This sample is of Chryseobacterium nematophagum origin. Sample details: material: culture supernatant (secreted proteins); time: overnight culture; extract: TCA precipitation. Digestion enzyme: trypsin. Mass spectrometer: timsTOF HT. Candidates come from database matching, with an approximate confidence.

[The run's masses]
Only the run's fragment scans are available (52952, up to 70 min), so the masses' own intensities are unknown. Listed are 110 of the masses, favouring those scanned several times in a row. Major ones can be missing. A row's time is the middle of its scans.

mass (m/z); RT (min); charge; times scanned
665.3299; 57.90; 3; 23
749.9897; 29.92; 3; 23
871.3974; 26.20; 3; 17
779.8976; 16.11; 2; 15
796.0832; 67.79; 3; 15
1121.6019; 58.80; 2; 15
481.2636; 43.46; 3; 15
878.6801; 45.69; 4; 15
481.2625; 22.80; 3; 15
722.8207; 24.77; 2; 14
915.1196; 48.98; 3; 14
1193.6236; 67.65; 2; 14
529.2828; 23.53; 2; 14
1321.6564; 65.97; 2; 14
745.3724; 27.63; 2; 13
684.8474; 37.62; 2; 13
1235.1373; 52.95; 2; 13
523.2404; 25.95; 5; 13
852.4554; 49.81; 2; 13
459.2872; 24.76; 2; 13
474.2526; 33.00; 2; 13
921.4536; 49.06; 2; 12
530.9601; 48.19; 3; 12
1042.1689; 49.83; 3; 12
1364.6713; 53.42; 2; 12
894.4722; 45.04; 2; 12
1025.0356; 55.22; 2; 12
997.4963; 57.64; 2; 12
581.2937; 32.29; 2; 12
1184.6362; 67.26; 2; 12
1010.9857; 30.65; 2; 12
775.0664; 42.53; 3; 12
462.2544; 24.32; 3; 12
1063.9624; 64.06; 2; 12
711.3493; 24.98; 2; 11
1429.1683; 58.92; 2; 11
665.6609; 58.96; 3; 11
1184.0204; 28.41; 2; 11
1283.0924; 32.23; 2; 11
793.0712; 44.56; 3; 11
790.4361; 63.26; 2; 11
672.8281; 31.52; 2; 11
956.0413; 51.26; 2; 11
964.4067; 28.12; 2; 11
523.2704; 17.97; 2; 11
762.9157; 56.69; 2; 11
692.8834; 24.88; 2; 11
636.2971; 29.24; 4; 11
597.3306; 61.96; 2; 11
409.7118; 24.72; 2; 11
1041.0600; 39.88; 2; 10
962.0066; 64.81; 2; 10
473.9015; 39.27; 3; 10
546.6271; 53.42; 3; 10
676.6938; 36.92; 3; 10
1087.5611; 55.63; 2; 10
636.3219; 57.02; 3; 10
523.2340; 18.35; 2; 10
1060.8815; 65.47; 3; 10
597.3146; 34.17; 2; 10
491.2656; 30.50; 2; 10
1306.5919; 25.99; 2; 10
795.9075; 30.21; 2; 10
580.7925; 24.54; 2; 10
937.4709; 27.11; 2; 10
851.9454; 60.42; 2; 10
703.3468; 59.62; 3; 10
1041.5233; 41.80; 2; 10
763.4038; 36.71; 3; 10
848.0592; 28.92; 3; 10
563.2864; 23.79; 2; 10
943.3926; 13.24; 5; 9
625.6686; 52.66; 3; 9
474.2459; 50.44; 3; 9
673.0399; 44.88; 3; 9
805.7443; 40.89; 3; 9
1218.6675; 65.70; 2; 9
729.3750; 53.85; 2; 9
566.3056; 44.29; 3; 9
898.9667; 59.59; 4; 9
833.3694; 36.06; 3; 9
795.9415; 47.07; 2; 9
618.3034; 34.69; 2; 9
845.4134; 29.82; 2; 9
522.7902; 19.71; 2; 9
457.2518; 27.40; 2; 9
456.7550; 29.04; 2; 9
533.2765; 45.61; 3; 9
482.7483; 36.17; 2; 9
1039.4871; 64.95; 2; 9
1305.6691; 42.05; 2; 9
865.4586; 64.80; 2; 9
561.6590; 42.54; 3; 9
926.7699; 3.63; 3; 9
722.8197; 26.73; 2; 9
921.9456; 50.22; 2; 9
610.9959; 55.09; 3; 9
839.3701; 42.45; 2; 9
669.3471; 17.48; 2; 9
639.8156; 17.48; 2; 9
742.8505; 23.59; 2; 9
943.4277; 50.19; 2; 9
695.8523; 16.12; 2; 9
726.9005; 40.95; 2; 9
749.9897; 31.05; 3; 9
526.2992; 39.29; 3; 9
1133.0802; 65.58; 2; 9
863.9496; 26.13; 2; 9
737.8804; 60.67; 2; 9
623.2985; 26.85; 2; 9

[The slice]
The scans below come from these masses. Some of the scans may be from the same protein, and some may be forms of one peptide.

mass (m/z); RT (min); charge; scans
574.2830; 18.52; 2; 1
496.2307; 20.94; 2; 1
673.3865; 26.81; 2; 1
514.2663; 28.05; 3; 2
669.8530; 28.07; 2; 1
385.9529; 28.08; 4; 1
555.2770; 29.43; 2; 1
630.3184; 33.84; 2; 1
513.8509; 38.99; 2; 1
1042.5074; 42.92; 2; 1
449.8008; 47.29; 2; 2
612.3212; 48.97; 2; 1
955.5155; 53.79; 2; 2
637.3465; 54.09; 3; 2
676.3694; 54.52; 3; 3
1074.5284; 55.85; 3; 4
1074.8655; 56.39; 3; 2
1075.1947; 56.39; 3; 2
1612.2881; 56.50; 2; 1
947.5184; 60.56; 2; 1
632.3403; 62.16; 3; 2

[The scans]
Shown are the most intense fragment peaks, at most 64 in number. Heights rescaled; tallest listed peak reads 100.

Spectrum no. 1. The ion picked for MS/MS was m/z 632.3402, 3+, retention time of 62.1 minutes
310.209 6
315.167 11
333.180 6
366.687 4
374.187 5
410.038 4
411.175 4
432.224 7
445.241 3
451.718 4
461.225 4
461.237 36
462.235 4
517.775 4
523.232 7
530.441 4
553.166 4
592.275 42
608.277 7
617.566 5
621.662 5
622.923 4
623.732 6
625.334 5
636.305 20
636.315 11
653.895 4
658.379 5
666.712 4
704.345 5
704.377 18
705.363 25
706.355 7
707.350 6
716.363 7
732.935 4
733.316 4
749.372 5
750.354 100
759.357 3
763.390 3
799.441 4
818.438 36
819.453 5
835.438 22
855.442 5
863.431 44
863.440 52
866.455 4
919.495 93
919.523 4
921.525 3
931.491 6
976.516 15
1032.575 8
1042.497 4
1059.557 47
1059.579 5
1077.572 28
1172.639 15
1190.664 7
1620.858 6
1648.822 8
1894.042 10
Top candidate: AAAHGDINLITLLMGAQ(+0.98)GK [98%]
Protein: 2-oxoglutarate-dependent ethylene/succinate-forming enzyme (D1632_01545, A0A3M7LGM6)
Fragment annotation: y3-H2O+ = 315.17; y3+ = 333.18; b9++ = 432.22; y5+ = 461.24; b6+ = 523.23; y6+ = 592.28; b7+ = 636.32; y7+ = 705.36; b8-NH3+ = 733.32; b8+ = 750.35; y8+ = 818.44; b9+ = 863.44; b18-NH3++ = 866.46; y9+ = 919.50; b10+ = 976.52; y10+ = 1032.58; b11-H2O+ = 1059.56; b11+ = 1077.57; b12-H2O+ = 1172.64; b12+ = 1190.66

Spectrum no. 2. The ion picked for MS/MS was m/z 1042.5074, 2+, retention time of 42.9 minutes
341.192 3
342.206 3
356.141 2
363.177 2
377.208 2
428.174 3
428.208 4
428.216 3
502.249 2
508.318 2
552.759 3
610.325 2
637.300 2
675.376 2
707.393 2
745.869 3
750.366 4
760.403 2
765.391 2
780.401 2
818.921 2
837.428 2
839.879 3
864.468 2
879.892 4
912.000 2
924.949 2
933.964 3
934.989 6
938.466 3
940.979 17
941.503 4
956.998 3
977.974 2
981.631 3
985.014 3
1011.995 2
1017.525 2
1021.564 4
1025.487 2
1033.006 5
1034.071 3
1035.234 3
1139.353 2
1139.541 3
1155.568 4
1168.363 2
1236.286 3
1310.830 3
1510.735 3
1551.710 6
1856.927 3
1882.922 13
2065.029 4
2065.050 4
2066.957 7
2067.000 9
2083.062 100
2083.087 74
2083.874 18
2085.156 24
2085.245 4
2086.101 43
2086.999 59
Top candidate: no peptide assigned

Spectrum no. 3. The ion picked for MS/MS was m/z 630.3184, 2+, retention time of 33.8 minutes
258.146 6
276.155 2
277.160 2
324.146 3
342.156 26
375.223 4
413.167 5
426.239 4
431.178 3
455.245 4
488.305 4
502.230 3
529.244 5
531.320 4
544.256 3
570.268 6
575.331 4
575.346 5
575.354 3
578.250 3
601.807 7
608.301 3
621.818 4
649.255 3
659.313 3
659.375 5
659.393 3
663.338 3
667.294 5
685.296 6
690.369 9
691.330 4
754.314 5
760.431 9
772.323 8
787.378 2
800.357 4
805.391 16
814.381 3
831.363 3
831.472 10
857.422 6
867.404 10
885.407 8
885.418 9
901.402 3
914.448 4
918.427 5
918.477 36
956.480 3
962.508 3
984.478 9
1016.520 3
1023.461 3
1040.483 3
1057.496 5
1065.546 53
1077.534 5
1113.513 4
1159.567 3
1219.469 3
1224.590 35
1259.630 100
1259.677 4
Top candidate: GHFLDDSLVEK [99%]
Protein: 2-oxoglutarate-dependent ethylene/succinate-forming enzyme (D1632_01545, A0A3M7LGM6)
Fragment annotation: y2-H2O+ = 258.15; y2+ = 276.16; b3-H2O+ = 324.15; b3+ = 342.16; y3+ = 375.22; internal LDDS = 431.18; b4+ = 455.25; y4+ = 488.31; b5+ = 570.27; y5+ = 575.35; y10++ = 601.81; b6-H2O+ = 667.29; b6+ = 685.30; y6+ = 690.37; b7-H2O+ = 754.31; b7+ = 772.32; y7-H2O+ = 787.38; y7+ = 805.39; b8-H2O+ = 867.40; b8+ = 885.41; y8+ = 918.48; a9+ = 956.48; b9+ = 984.48; y9+ = 1065.55; b10+ = 1113.51; p+ = 1259.63

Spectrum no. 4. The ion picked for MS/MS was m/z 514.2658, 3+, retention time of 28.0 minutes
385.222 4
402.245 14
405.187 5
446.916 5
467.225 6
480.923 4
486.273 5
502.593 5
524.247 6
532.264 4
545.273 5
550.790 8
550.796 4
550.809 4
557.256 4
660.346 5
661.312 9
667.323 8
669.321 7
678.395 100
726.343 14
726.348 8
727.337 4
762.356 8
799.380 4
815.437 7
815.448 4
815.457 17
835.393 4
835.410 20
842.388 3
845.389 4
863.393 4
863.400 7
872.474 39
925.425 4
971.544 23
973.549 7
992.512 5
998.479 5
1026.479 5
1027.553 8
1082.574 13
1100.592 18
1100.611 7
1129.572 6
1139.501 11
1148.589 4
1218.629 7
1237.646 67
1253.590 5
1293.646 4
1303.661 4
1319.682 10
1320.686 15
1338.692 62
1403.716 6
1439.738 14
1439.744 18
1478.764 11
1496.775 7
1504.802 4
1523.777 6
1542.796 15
Top candidate: TTTHEVGHYLNLR [99%]
Protein: Zinc metalloprotease (D1632_04510, A0A3M7LD45)
Fragment annotation: y3-NH3+ = 385.22; y3+ = 402.25; internal THEV = 467.23; y8++ = 486.27; y9++ = 550.80; b6+ = 669.32; y5+ = 678.40; b7+ = 726.34; y6+ = 815.46; a8+ = 835.41; b8-H2O+ = 845.39; b8+ = 863.40; y7+ = 872.47; y8+ = 971.54; y9-H2O+ = 1082.57; y9+ = 1100.59; y10+ = 1237.65; b11+ = 1253.59; y11-H2O+ = 1320.69; y11+ = 1338.69; y12+ = 1439.74

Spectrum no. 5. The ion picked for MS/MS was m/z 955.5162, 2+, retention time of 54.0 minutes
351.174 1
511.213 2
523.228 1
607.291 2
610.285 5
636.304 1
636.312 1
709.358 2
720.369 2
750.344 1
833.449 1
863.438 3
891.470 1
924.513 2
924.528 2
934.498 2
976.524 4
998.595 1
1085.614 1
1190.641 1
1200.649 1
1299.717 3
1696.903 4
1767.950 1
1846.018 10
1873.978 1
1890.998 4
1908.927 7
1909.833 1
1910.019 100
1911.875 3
Compared with scan 1, this peptide measures about 15.02 Da heavier. The peaks in common include that scan's b6+, b7+, b8+, b9+, b10+ and b12+. Shifted by that mass: that scan's y6+ to 607.29, y7+ to 720.37, y8+ to 833.45, y9+ to 934.50.
Top candidate: AAAHGDINLITLLM(+15.99)GAQGK [90%]
Protein: 2-oxoglutarate-dependent ethylene/succinate-forming enzyme (D1632_01545, A0A3M7LGM6)
Fragment annotation: b4+ = 351.17; b6+ = 523.23; y6+ = 607.29; b7+ = 636.31; y7+ = 720.37; b8+ = 750.34; y8+ = 833.45; b9+ = 863.44; y9+ = 934.50; b10+ = 976.52; b12+ = 1190.64; y16+ = 1696.90; y17+ = 1767.95; p+ = 1910.02

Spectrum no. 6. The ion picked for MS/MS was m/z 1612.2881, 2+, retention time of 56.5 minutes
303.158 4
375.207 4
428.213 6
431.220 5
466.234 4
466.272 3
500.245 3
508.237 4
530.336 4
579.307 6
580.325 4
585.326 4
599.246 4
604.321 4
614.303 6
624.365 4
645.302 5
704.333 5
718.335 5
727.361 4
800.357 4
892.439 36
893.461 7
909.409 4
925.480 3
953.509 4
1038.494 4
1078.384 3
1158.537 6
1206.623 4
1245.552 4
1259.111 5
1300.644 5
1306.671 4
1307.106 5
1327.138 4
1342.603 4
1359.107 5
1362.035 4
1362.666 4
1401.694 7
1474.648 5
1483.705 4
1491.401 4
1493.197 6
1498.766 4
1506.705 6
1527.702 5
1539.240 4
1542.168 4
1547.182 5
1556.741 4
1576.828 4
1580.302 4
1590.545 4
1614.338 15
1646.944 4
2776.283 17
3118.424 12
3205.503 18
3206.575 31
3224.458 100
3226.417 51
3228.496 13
Top candidate: IEQQ(+0.98)INILN(+0.98)ADFAGTNSDASNIPSEFDAVK [20%]; else IEQ(+0.98)QINILN(+0.98)ADFAGTNSDASNIPSEFDAVK [20%]; else IEQ(+0.98)QINILNADFAGTNSDASNIPSEFDAVK at M+1 [5%]
Protein: Zinc metalloprotease (D1632_04510, A0A3M7LD45), if the peptide is right
Fragment annotation for the first candidate: b4+ = 500.25; y5+ = 579.31; b6+ = 727.36; y8+ = 892.44; y11+ = 1206.62; y26++ = 1362.67; b12+ = 1401.69; y29-NH3++ = 1547.18

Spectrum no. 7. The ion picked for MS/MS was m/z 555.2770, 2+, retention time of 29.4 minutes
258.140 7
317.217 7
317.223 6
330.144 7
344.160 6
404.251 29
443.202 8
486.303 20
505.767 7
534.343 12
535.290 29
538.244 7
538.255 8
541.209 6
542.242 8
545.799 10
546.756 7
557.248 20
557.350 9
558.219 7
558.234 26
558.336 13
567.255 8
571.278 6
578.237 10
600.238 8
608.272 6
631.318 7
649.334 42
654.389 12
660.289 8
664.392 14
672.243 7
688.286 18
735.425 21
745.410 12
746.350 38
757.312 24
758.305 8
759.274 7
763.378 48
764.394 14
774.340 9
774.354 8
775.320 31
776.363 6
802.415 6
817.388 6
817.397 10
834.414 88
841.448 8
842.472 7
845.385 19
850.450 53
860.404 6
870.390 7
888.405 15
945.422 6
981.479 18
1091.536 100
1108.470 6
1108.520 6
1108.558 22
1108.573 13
Top candidate: QFANNMSLGK [99%]
Protein: Zinc metalloprotease (D1632_04510, A0A3M7LD45)
Fragment annotation: y3+ = 317.22; b3-NH3+ = 330.14; y4+ = 404.25; b4-H2O+ = 443.20; y5+ = 535.29; p-NH3++ = 546.76; b5-H2O+ = 557.25; b5-NH3+ = 558.23; y6-H2O+ = 631.32; y6+ = 649.33; b6-H2O+ = 688.29; y7-NH3+ = 746.35; y7+ = 763.38; b7-H2O+ = 775.32; y8-NH3+ = 817.39; y8+ = 834.41; b8-H2O+ = 888.41; b9-H2O+ = 945.42; y9+ = 981.48

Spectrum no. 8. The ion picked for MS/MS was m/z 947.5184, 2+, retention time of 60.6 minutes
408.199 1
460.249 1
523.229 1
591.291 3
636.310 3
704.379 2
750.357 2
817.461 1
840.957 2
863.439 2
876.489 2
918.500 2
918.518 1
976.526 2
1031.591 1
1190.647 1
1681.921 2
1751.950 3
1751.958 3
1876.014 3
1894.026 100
Against scan 1, the neutral mass is about 0.98 Da lighter. The peaks in common include that scan's b6+, b7+, b8+, b9+, b10+ and b12+. Shifted by that mass: scan 1's y5+ to 460.25, y6+ to 591.29, y7+ to 704.38, y8+ to 817.46, y9+ to 918.50.
Top candidate: AAAHGDINLITLLMGAQGK [99%]
Protein: 2-oxoglutarate-dependent ethylene/succinate-forming enzyme (D1632_01545, A0A3M7LGM6)
Fragment annotation: b5+ = 408.20; y5+ = 460.25; b6+ = 523.23; y6+ = 591.29; b7+ = 636.31; y7+ = 704.38; b8+ = 750.36; y8+ = 817.46; y16++ = 840.96; b9+ = 863.44; y17++ = 876.49; y9+ = 918.50; b10+ = 976.53; y10+ = 1031.59; b12+ = 1190.65; y17+ = 1751.95; p+ = 1894.03

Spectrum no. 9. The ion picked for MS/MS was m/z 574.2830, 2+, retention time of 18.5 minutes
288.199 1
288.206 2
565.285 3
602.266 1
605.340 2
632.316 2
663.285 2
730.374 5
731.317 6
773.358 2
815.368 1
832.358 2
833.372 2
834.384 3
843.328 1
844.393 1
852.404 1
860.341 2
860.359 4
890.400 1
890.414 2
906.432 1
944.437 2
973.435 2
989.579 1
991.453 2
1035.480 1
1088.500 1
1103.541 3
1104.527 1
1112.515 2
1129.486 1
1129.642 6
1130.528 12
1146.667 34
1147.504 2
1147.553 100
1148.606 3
Top candidate: RTC(+57.02)PSEELR [90%]
Protein: Zinc metalloprotease (D1632_04510, A0A3M7LD45)
Fragment annotation: y2+ = 288.21; p-H2O++ = 565.29; b5+ = 602.27; y6+ = 730.37; b6+ = 731.32; a7+ = 832.36; b7-NH3+ = 843.33; b7+ = 860.36; y7+ = 890.40; b8+ = 973.44; y8+ = 991.45; p+ = 1147.55

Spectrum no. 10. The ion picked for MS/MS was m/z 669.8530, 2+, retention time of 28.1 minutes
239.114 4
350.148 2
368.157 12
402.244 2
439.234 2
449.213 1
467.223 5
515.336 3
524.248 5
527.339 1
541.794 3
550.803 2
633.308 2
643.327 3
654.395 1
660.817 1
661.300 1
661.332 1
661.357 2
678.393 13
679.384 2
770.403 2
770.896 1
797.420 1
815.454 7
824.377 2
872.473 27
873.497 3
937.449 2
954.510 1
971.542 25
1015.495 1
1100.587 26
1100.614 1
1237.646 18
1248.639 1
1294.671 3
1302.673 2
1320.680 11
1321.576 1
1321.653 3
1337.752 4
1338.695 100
Relative to scan 4, this peptide measures about 202.08 Da lighter. Recurring here: scan 4's y3+, y5+, y6+, y7+, y8+, y9+, y9++ and y10+. Shifted by that mass: that scan's b7+ to 524.25 (b5+ here), b8+ to 661.30 (b6+ here).
Top candidate: THEVGHYLNLR [99%]
Protein: Zinc metalloprotease (D1632_04510, A0A3M7LD45)
Fragment annotation: b2+ = 239.11; b3-H2O+ = 350.15; b3+ = 368.16; y3+ = 402.24; b4-H2O+ = 449.21; b4+ = 467.22; y4+ = 515.34; b5+ = 524.25; y9-H2O++ = 541.79; y9++ = 550.80; a6+ = 633.31; b6+ = 661.30; p-NH3++ = 661.33; y5-NH3+ = 661.36; y5+ = 678.39; y6+ = 815.45; b7+ = 824.38; y7+ = 872.47; b8+ = 937.45; y8-NH3+ = 954.51; y8+ = 971.54; y9+ = 1100.59; y10+ = 1237.65; p+ = 1338.70

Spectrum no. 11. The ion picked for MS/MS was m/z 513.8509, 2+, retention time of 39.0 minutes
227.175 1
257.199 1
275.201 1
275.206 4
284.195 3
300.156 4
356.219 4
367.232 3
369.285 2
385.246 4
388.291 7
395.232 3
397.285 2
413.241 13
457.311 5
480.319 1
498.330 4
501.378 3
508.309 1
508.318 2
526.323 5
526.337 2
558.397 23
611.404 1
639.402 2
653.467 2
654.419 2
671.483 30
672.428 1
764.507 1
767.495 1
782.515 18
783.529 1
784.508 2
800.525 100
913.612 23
Top candidate: LIELGLIKK [99%]
Protein: 2-oxoglutarate-dependent ethylene/succinate-forming enzyme (D1632_01545, A0A3M7LGM6)
Fragment annotation: b2+ = 227.18; y2-H2O+ = 257.20; y2+ = 275.21; internal LGL = 284.20; internal ELG = 300.16; b3+ = 356.22; y3+ = 388.29; internal IELG = 413.24; y8++ = 457.31; a5+ = 498.33; y4+ = 501.38; b5-H2O+ = 508.31; b5+ = 526.32; y5+ = 558.40; b6+ = 639.40; y6+ = 671.48; y7-H2O+ = 782.52; y7+ = 800.53; y8+ = 913.61

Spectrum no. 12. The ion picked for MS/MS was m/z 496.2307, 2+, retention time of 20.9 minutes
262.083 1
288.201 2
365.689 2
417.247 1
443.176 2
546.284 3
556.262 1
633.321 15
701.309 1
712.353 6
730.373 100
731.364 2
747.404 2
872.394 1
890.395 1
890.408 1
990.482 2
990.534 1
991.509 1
Against scan 9, the neutral mass is about 156.10 Da lighter. Shared peaks include scan 9's y2+, y6+ and y7+.
Top candidate: TC(+57.02)PSEELR [99%]
Protein: Zinc metalloprotease (D1632_04510, A0A3M7LD45)
Fragment annotation: b2+ = 262.08; y2+ = 288.20; y6++ = 365.69; y3+ = 417.25; internal PSEE = 443.18; y4+ = 546.28; internal PSEEL = 556.26; y5+ = 633.32; y6-H2O+ = 712.35; y6+ = 730.37; y7-H2O+ = 872.39; y7+ = 890.41

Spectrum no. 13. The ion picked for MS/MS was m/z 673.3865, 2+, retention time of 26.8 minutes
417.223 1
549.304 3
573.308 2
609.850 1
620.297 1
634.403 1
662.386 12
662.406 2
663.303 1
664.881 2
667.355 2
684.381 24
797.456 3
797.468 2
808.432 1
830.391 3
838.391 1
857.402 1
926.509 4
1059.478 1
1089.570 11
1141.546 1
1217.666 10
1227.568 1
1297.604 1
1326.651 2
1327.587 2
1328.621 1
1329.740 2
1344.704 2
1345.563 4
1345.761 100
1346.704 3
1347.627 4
Top candidate: KKYEIPGIGGQR [99%]
Protein: 2-oxoglutarate-dependent ethylene/succinate-forming enzyme (D1632_01545, A0A3M7LGM6)
Fragment annotation: y4+ = 417.22; b4+ = 549.30; b5+ = 662.39; y7-NH3+ = 667.36; y7+ = 684.38; y8+ = 797.47; y9+ = 926.51; y10+ = 1089.57; y11+ = 1217.67; p+ = 1345.76

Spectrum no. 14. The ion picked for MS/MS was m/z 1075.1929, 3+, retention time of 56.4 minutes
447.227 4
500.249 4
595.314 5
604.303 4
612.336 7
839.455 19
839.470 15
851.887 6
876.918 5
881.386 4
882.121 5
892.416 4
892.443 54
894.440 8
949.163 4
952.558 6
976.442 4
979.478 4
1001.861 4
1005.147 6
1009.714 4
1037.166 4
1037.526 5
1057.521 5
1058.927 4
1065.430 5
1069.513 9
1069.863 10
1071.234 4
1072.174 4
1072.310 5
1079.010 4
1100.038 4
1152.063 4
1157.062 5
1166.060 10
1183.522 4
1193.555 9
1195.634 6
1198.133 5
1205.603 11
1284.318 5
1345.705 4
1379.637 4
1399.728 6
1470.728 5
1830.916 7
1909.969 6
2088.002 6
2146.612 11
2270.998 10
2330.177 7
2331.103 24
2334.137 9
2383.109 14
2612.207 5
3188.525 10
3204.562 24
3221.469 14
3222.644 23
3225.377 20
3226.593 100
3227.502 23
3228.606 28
Top candidate: IEQQINILNADFAGTNSDASN(+0.98)IPSEFDAVK at M+1 [30%]; else IEQQINILNADFAGTN(+0.98)SDASNIPSEFDAVK at M+1 [30%]
Protein: Zinc metalloprotease (D1632_04510, A0A3M7LD45), if the peptide is right
Fragment annotation for the first candidate: b5-NH3+ = 595.31; y11++ = 604.30; b5+ = 612.34; b7+ = 839.46; y8+ = 892.44; b8+ = 952.56; y29+++ = 1037.17; y23-H2O++ = 1183.52; b12+ = 1399.73; y22+ = 2271.00; b22+ = 2331.10

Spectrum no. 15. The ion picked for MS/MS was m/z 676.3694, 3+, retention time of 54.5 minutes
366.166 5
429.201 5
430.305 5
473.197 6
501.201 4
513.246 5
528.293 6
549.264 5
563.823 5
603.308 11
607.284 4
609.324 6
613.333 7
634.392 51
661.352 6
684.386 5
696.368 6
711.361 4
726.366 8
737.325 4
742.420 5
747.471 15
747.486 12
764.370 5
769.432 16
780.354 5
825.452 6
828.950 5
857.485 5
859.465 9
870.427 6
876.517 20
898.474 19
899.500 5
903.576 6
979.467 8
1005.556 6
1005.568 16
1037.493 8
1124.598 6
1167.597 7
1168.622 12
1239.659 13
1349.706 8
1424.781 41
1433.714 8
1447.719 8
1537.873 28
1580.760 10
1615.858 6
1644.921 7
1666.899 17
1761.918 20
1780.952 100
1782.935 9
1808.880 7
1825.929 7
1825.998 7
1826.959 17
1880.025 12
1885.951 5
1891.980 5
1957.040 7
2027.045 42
Top candidate: FVNEIGKAYEEIGFVALK [99%]
Protein: 2-oxoglutarate-dependent ethylene/succinate-forming enzyme (D1632_01545, A0A3M7LGM6)
Fragment annotation: y4+ = 430.31; b4-NH3+ = 473.20; b5+ = 603.31; y6+ = 634.39; y12++ = 684.39; y7+ = 747.47; y14++ = 769.43; y15-NH3++ = 825.45; b8+ = 859.47; y8+ = 876.52; y9+ = 1005.56; y10+ = 1168.62; y11+ = 1239.66; y13+ = 1424.78; b13-NH3+ = 1433.71; y14+ = 1537.87; b14-NH3+ = 1580.76; y15+ = 1666.90; y16+ = 1780.95; y17+ = 1880.03

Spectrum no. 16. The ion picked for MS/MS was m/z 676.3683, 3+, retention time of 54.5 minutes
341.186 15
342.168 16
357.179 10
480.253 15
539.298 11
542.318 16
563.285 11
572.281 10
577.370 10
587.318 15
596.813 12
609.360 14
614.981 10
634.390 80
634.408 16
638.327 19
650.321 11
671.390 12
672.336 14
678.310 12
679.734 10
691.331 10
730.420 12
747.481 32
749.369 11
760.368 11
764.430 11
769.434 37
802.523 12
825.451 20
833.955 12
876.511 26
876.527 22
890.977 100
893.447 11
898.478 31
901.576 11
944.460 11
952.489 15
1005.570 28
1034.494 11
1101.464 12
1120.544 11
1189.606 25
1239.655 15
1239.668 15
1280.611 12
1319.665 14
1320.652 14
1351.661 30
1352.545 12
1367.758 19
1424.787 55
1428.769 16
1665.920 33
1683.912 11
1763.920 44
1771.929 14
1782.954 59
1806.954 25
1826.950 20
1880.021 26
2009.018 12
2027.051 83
Same precursor as scan 15 and at about the same time. Shared peaks include scan 15's y6+, y7+, y8+, y9+, y11+, y13+, y14++ and y17+.
Top candidate: FVNEIGKAYEEIGFVALK [99%]
Protein: 2-oxoglutarate-dependent ethylene/succinate-forming enzyme (D1632_01545, A0A3M7LGM6)
Fragment annotation: internal NEI = 357.18; y5+ = 577.37; y6+ = 634.39; y7+ = 747.48; y14++ = 769.43; y15-NH3++ = 825.45; y15++ = 833.96; y8+ = 876.53; y16++ = 890.98; y9+ = 1005.57; y11+ = 1239.67; b11+ = 1280.61; y12+ = 1367.76; y13+ = 1424.79; y16-NH3+ = 1763.92; y17+ = 1880.02

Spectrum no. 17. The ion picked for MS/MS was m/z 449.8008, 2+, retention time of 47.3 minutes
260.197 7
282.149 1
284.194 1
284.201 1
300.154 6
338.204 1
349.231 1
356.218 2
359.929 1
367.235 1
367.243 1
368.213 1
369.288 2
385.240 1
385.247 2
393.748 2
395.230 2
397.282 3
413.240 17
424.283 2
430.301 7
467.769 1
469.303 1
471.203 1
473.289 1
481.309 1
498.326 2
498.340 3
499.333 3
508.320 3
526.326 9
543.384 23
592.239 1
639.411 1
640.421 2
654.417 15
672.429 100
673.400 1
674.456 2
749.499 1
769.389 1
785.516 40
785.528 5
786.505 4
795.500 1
Relative to scan 11, this peptide measures about 128.10 Da lighter. Recurring here: that scan's b3+, b5+ and b6+. Shifted by that mass: scan 11's y3+ to 260.20 (y2+ here), y5+ to 430.30 (y4+ here), y6+ to 543.38 (y5+ here), y7+ to 672.43 (y6+ here), y8+ to 785.52 (y7+ here).
Top candidate: LIELGLIK [99%]
Protein: 2-oxoglutarate-dependent ethylene/succinate-forming enzyme (D1632_01545, A0A3M7LGM6)
Fragment annotation: y2+ = 260.20; internal ELG = 300.15; b3-H2O+ = 338.20; b3+ = 356.22; internal LGLI = 397.28; internal IELG = 413.24; y4+ = 430.30; b4+ = 469.30; a5+ = 498.33; b5-H2O+ = 508.32; b5+ = 526.33; y5+ = 543.38; b6+ = 639.41; y6-H2O+ = 654.42; y6+ = 672.43; y7+ = 785.52

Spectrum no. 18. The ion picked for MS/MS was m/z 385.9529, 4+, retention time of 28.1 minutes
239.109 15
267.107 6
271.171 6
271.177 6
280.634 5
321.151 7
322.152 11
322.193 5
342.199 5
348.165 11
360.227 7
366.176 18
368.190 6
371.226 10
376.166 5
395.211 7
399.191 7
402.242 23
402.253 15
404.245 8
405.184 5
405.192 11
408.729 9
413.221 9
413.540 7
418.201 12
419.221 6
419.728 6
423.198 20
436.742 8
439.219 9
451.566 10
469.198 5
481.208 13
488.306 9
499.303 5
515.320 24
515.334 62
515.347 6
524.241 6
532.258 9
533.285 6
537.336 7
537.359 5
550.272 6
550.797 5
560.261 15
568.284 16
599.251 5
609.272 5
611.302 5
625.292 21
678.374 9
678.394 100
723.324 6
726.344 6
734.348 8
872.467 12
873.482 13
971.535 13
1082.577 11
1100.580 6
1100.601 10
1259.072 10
The same neutral mass as scan 4, at another charge and at about the same time. Shared peaks include that scan's b7+, y3+, y5+, y7+, y8+, y9+ and y9++.
Top candidate: TTTHEVGHYLNLR [99%]
Protein: Zinc metalloprotease (D1632_04510, A0A3M7LD45)
Fragment annotation: y2-NH3+ = 271.18; internal HEV-H2O = 348.17; internal HEV = 366.18; y3+ = 402.24; y10+++ = 413.22; b4-H2O+ = 423.20; y7++ = 436.74; y4+ = 515.33; y9++ = 550.80; y5+ = 678.39; b7+ = 726.34; y7+ = 872.47; y8+ = 971.54; y9-H2O+ = 1082.58; y9+ = 1100.58

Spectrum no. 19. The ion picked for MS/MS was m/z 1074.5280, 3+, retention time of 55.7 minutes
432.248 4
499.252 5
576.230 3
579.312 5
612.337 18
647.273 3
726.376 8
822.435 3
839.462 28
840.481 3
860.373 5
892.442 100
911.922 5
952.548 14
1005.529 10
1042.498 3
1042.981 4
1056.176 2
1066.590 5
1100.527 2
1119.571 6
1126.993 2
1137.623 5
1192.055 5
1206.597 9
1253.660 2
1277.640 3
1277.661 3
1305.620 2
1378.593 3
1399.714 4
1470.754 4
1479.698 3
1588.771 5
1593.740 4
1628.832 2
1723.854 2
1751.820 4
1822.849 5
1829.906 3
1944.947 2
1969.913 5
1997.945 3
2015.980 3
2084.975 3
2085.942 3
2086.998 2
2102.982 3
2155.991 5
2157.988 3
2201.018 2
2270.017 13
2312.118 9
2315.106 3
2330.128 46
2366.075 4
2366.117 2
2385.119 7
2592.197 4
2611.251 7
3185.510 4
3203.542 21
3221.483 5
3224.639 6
Top candidate: IEQQINILNADFAGTNSDASNIPSEFDAVK [99%]
Protein: Zinc metalloprotease (D1632_04510, A0A3M7LD45)
Fragment annotation: y4+ = 432.25; b4+ = 499.25; internal PSEFD = 576.23; y5+ = 579.31; b5+ = 612.34; internal PSEFDA = 647.27; b6+ = 726.38; b7-NH3+ = 822.44; b7+ = 839.46; y8+ = 892.44; y18++ = 911.92; b8+ = 952.55; y9+ = 1005.53; y20++ = 1042.98; b9+ = 1066.59; y10+ = 1119.57; y22-NH3++ = 1126.99; b10+ = 1137.62; y23++ = 1192.06; y11+ = 1206.60; y12+ = 1277.64; y25++ = 1305.62; b12+ = 1399.71; b13+ = 1470.75; y14+ = 1479.70; y15+ = 1593.74; b15+ = 1628.83; y17+ = 1751.82; y18+ = 1822.85; b17+ = 1829.91; b18+ = 1944.95; y19+ = 1969.91; b19-H2O+ = 1997.95; b19+ = 2015.98; y20+ = 2084.98; b20+ = 2102.98; y21+ = 2155.99; y22+ = 2270.02; b22-H2O+ = 2312.12; b22+ = 2330.13; y23-NH3+ = 2366.08; y25-H2O+ = 2592.20

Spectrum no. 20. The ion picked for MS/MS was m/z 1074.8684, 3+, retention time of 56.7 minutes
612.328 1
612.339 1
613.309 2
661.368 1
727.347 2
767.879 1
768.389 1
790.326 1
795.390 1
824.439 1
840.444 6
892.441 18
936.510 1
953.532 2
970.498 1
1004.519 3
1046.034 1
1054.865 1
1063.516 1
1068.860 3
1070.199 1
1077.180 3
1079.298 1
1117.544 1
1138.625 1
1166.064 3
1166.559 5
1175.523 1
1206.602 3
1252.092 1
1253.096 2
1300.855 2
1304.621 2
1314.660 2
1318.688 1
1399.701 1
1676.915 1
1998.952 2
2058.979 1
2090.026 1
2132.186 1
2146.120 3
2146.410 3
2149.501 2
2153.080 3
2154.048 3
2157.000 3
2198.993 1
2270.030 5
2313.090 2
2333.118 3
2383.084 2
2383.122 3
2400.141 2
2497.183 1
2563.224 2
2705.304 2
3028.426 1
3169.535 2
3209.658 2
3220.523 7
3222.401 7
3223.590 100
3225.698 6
Top candidate: IEQQIN(+0.98)ILNADFAGTNSDASNIPSEFDAVK [30%]; else IEQ(+0.98)QINILNADFAGTNSDASNIPSEFDAVK [15%]; else IEQQ(+0.98)INILNADFAGTNSDASNIPSEFDAVK [10%]
Protein: Zinc metalloprotease (D1632_04510, A0A3M7LD45), if the peptide is right
Fragment annotation for the first candidate: b5+ = 612.34; y7+ = 795.39; b7+ = 840.44; y8+ = 892.44; b8-NH3+ = 936.51; b8+ = 953.53; p-H2O+++ = 1068.86; b10+ = 1138.63; y11+ = 1206.60; b19-H2O+ = 1998.95; y22+ = 2270.03; b22-H2O+ = 2313.09; y23+ = 2383.12; b24-H2O+ = 2497.18

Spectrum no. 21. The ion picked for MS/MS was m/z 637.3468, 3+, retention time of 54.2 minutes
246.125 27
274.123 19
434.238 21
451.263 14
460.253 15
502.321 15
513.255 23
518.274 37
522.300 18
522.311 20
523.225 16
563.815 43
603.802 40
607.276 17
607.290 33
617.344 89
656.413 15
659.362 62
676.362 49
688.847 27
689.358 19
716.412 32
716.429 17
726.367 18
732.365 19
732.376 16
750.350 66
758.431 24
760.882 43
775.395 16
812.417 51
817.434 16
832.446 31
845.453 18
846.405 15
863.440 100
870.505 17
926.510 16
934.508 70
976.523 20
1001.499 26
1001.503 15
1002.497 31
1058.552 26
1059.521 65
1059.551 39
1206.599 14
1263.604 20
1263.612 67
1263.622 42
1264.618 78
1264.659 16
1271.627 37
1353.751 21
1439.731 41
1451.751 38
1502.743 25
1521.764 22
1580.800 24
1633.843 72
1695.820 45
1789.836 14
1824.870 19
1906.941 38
The same neutral mass as scan 5, in a different charge state and at about the same time. Recurring here: that scan's b6+, b8+, b9+, b10+, y6+ and y9+.
Top candidate: AAAHGDINLITLLM(+15.99)GAQGK [90%]
Protein: 2-oxoglutarate-dependent ethylene/succinate-forming enzyme (D1632_01545, A0A3M7LGM6)
Fragment annotation: y5+ = 460.25; b6+ = 523.23; y6+ = 607.29; b8+ = 750.35; b9-NH3+ = 846.41; b9+ = 863.44; y9-CH4SO+ = 870.51; y9+ = 934.51; b10+ = 976.52; b11-H2O+ = 1059.55

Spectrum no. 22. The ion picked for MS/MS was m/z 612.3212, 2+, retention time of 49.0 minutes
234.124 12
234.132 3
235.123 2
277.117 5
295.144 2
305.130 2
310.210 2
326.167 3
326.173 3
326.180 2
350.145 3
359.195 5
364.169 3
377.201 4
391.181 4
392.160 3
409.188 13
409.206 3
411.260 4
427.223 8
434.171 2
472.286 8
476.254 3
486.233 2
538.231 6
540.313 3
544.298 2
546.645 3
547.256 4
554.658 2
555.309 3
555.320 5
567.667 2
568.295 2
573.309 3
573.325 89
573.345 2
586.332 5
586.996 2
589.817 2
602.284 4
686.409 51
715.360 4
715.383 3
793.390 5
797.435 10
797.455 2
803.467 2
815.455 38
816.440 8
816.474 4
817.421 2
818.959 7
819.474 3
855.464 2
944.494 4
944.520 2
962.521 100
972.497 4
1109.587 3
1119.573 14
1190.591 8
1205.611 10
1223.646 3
Top candidate: NFFELPVETK [99%]
Protein: 2-oxoglutarate-dependent ethylene/succinate-forming enzyme (D1632_01545, A0A3M7LGM6)
Fragment annotation: a2+ = 234.12; internal FE = 277.12; internal FF = 295.14; internal PVE = 326.17; y3-H2O+ = 359.20; y3+ = 377.20; b3-H2O+ = 391.18; b3-NH3+ = 392.16; b3+ = 409.19; internal PVET = 427.22; b4+ = 538.23; y5-H2O+ = 555.31; y5+ = 573.33; y6+ = 686.41; y7-H2O+ = 797.44; y7+ = 815.46; y8+ = 962.52; y9+ = 1109.59

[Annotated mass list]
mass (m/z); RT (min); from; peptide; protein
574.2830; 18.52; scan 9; RTC(+57.02)PSEELR; Zinc metalloprotease (A0A3M7LD45)
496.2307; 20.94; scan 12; TC(+57.02)PSEELR; Zinc metalloprotease (A0A3M7LD45)
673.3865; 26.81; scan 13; KKYEIPGIGGQR; 2-oxoglutarate-dependent ethylene/succinate-forming enzyme (A0A3M7LGM6)
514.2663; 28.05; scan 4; TTTHEVGHYLNLR; Zinc metalloprotease (A0A3M7LD45)
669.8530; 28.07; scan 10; THEVGHYLNLR; Zinc metalloprotease (A0A3M7LD45)
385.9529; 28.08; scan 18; TTTHEVGHYLNLR; Zinc metalloprotease (A0A3M7LD45)
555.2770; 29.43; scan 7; QFANNMSLGK; Zinc metalloprotease (A0A3M7LD45)
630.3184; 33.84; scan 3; GHFLDDSLVEK; 2-oxoglutarate-dependent ethylene/succinate-forming enzyme (A0A3M7LGM6)
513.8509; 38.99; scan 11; LIELGLIKK; 2-oxoglutarate-dependent ethylene/succinate-forming enzyme (A0A3M7LGM6)
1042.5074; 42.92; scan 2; unassigned; -
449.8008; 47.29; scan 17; LIELGLIK; 2-oxoglutarate-dependent ethylene/succinate-forming enzyme (A0A3M7LGM6)
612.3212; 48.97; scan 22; NFFELPVETK; 2-oxoglutarate-dependent ethylene/succinate-forming enzyme (A0A3M7LGM6)
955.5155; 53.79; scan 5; AAAHGDINLITLLM(+15.99)GAQGK; 2-oxoglutarate-dependent ethylene/succinate-forming enzyme (A0A3M7LGM6)
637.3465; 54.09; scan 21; AAAHGDINLITLLM(+15.99)GAQGK; 2-oxoglutarate-dependent ethylene/succinate-forming enzyme (A0A3M7LGM6)
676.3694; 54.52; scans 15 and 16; FVNEIGKAYEEIGFVALK; 2-oxoglutarate-dependent ethylene/succinate-forming enzyme (A0A3M7LGM6)
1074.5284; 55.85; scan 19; IEQQINILNADFAGTNSDASNIPSEFDAVK; Zinc metalloprotease (A0A3M7LD45)
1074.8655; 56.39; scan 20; IEQQIN(+0.98)ILNADFAGTNSDASNIPSEFDAVK (only a guess); Zinc metalloprotease (A0A3M7LD45), if the peptide is right
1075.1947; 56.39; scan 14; IEQQINILNADFAGTNSDASN(+0.98)IPSEFDAVK at M+1 (only a guess); Zinc metalloprotease (A0A3M7LD45), if the peptide is right
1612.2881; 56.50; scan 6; IEQQ(+0.98)INILN(+0.98)ADFAGTNSDASNIPSEFDAVK (only a guess); Zinc metalloprotease (A0A3M7LD45), if the peptide is right
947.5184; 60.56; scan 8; AAAHGDINLITLLMGAQGK; 2-oxoglutarate-dependent ethylene/succinate-forming enzyme (A0A3M7LGM6)
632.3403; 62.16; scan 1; AAAHGDINLITLLMGAQ(+0.98)GK; 2-oxoglutarate-dependent ethylene/succinate-forming enzyme (A0A3M7LGM6)

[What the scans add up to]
- Scans 1, 3, 5, 8, 11, 13, 15, 16, 17, 21 and 22: 7 peptides of 2-oxoglutarate-dependent ethylene/succinate-forming enzyme (D1632_01545, A0A3M7LGM6). These scans cover residues 23-51, 58-79, 191-209 and 308-316 of its 316 residues.
- Scans 4, 7, 9, 10, 12, 18 and 19: 6 peptides of Zinc metalloprotease (D1632_04510, A0A3M7LD45). These scans cover residues 42-50, 73-82, 111-140 and 236-248 of its 330 residues. Scans 6, 14 and 20 may belong here too.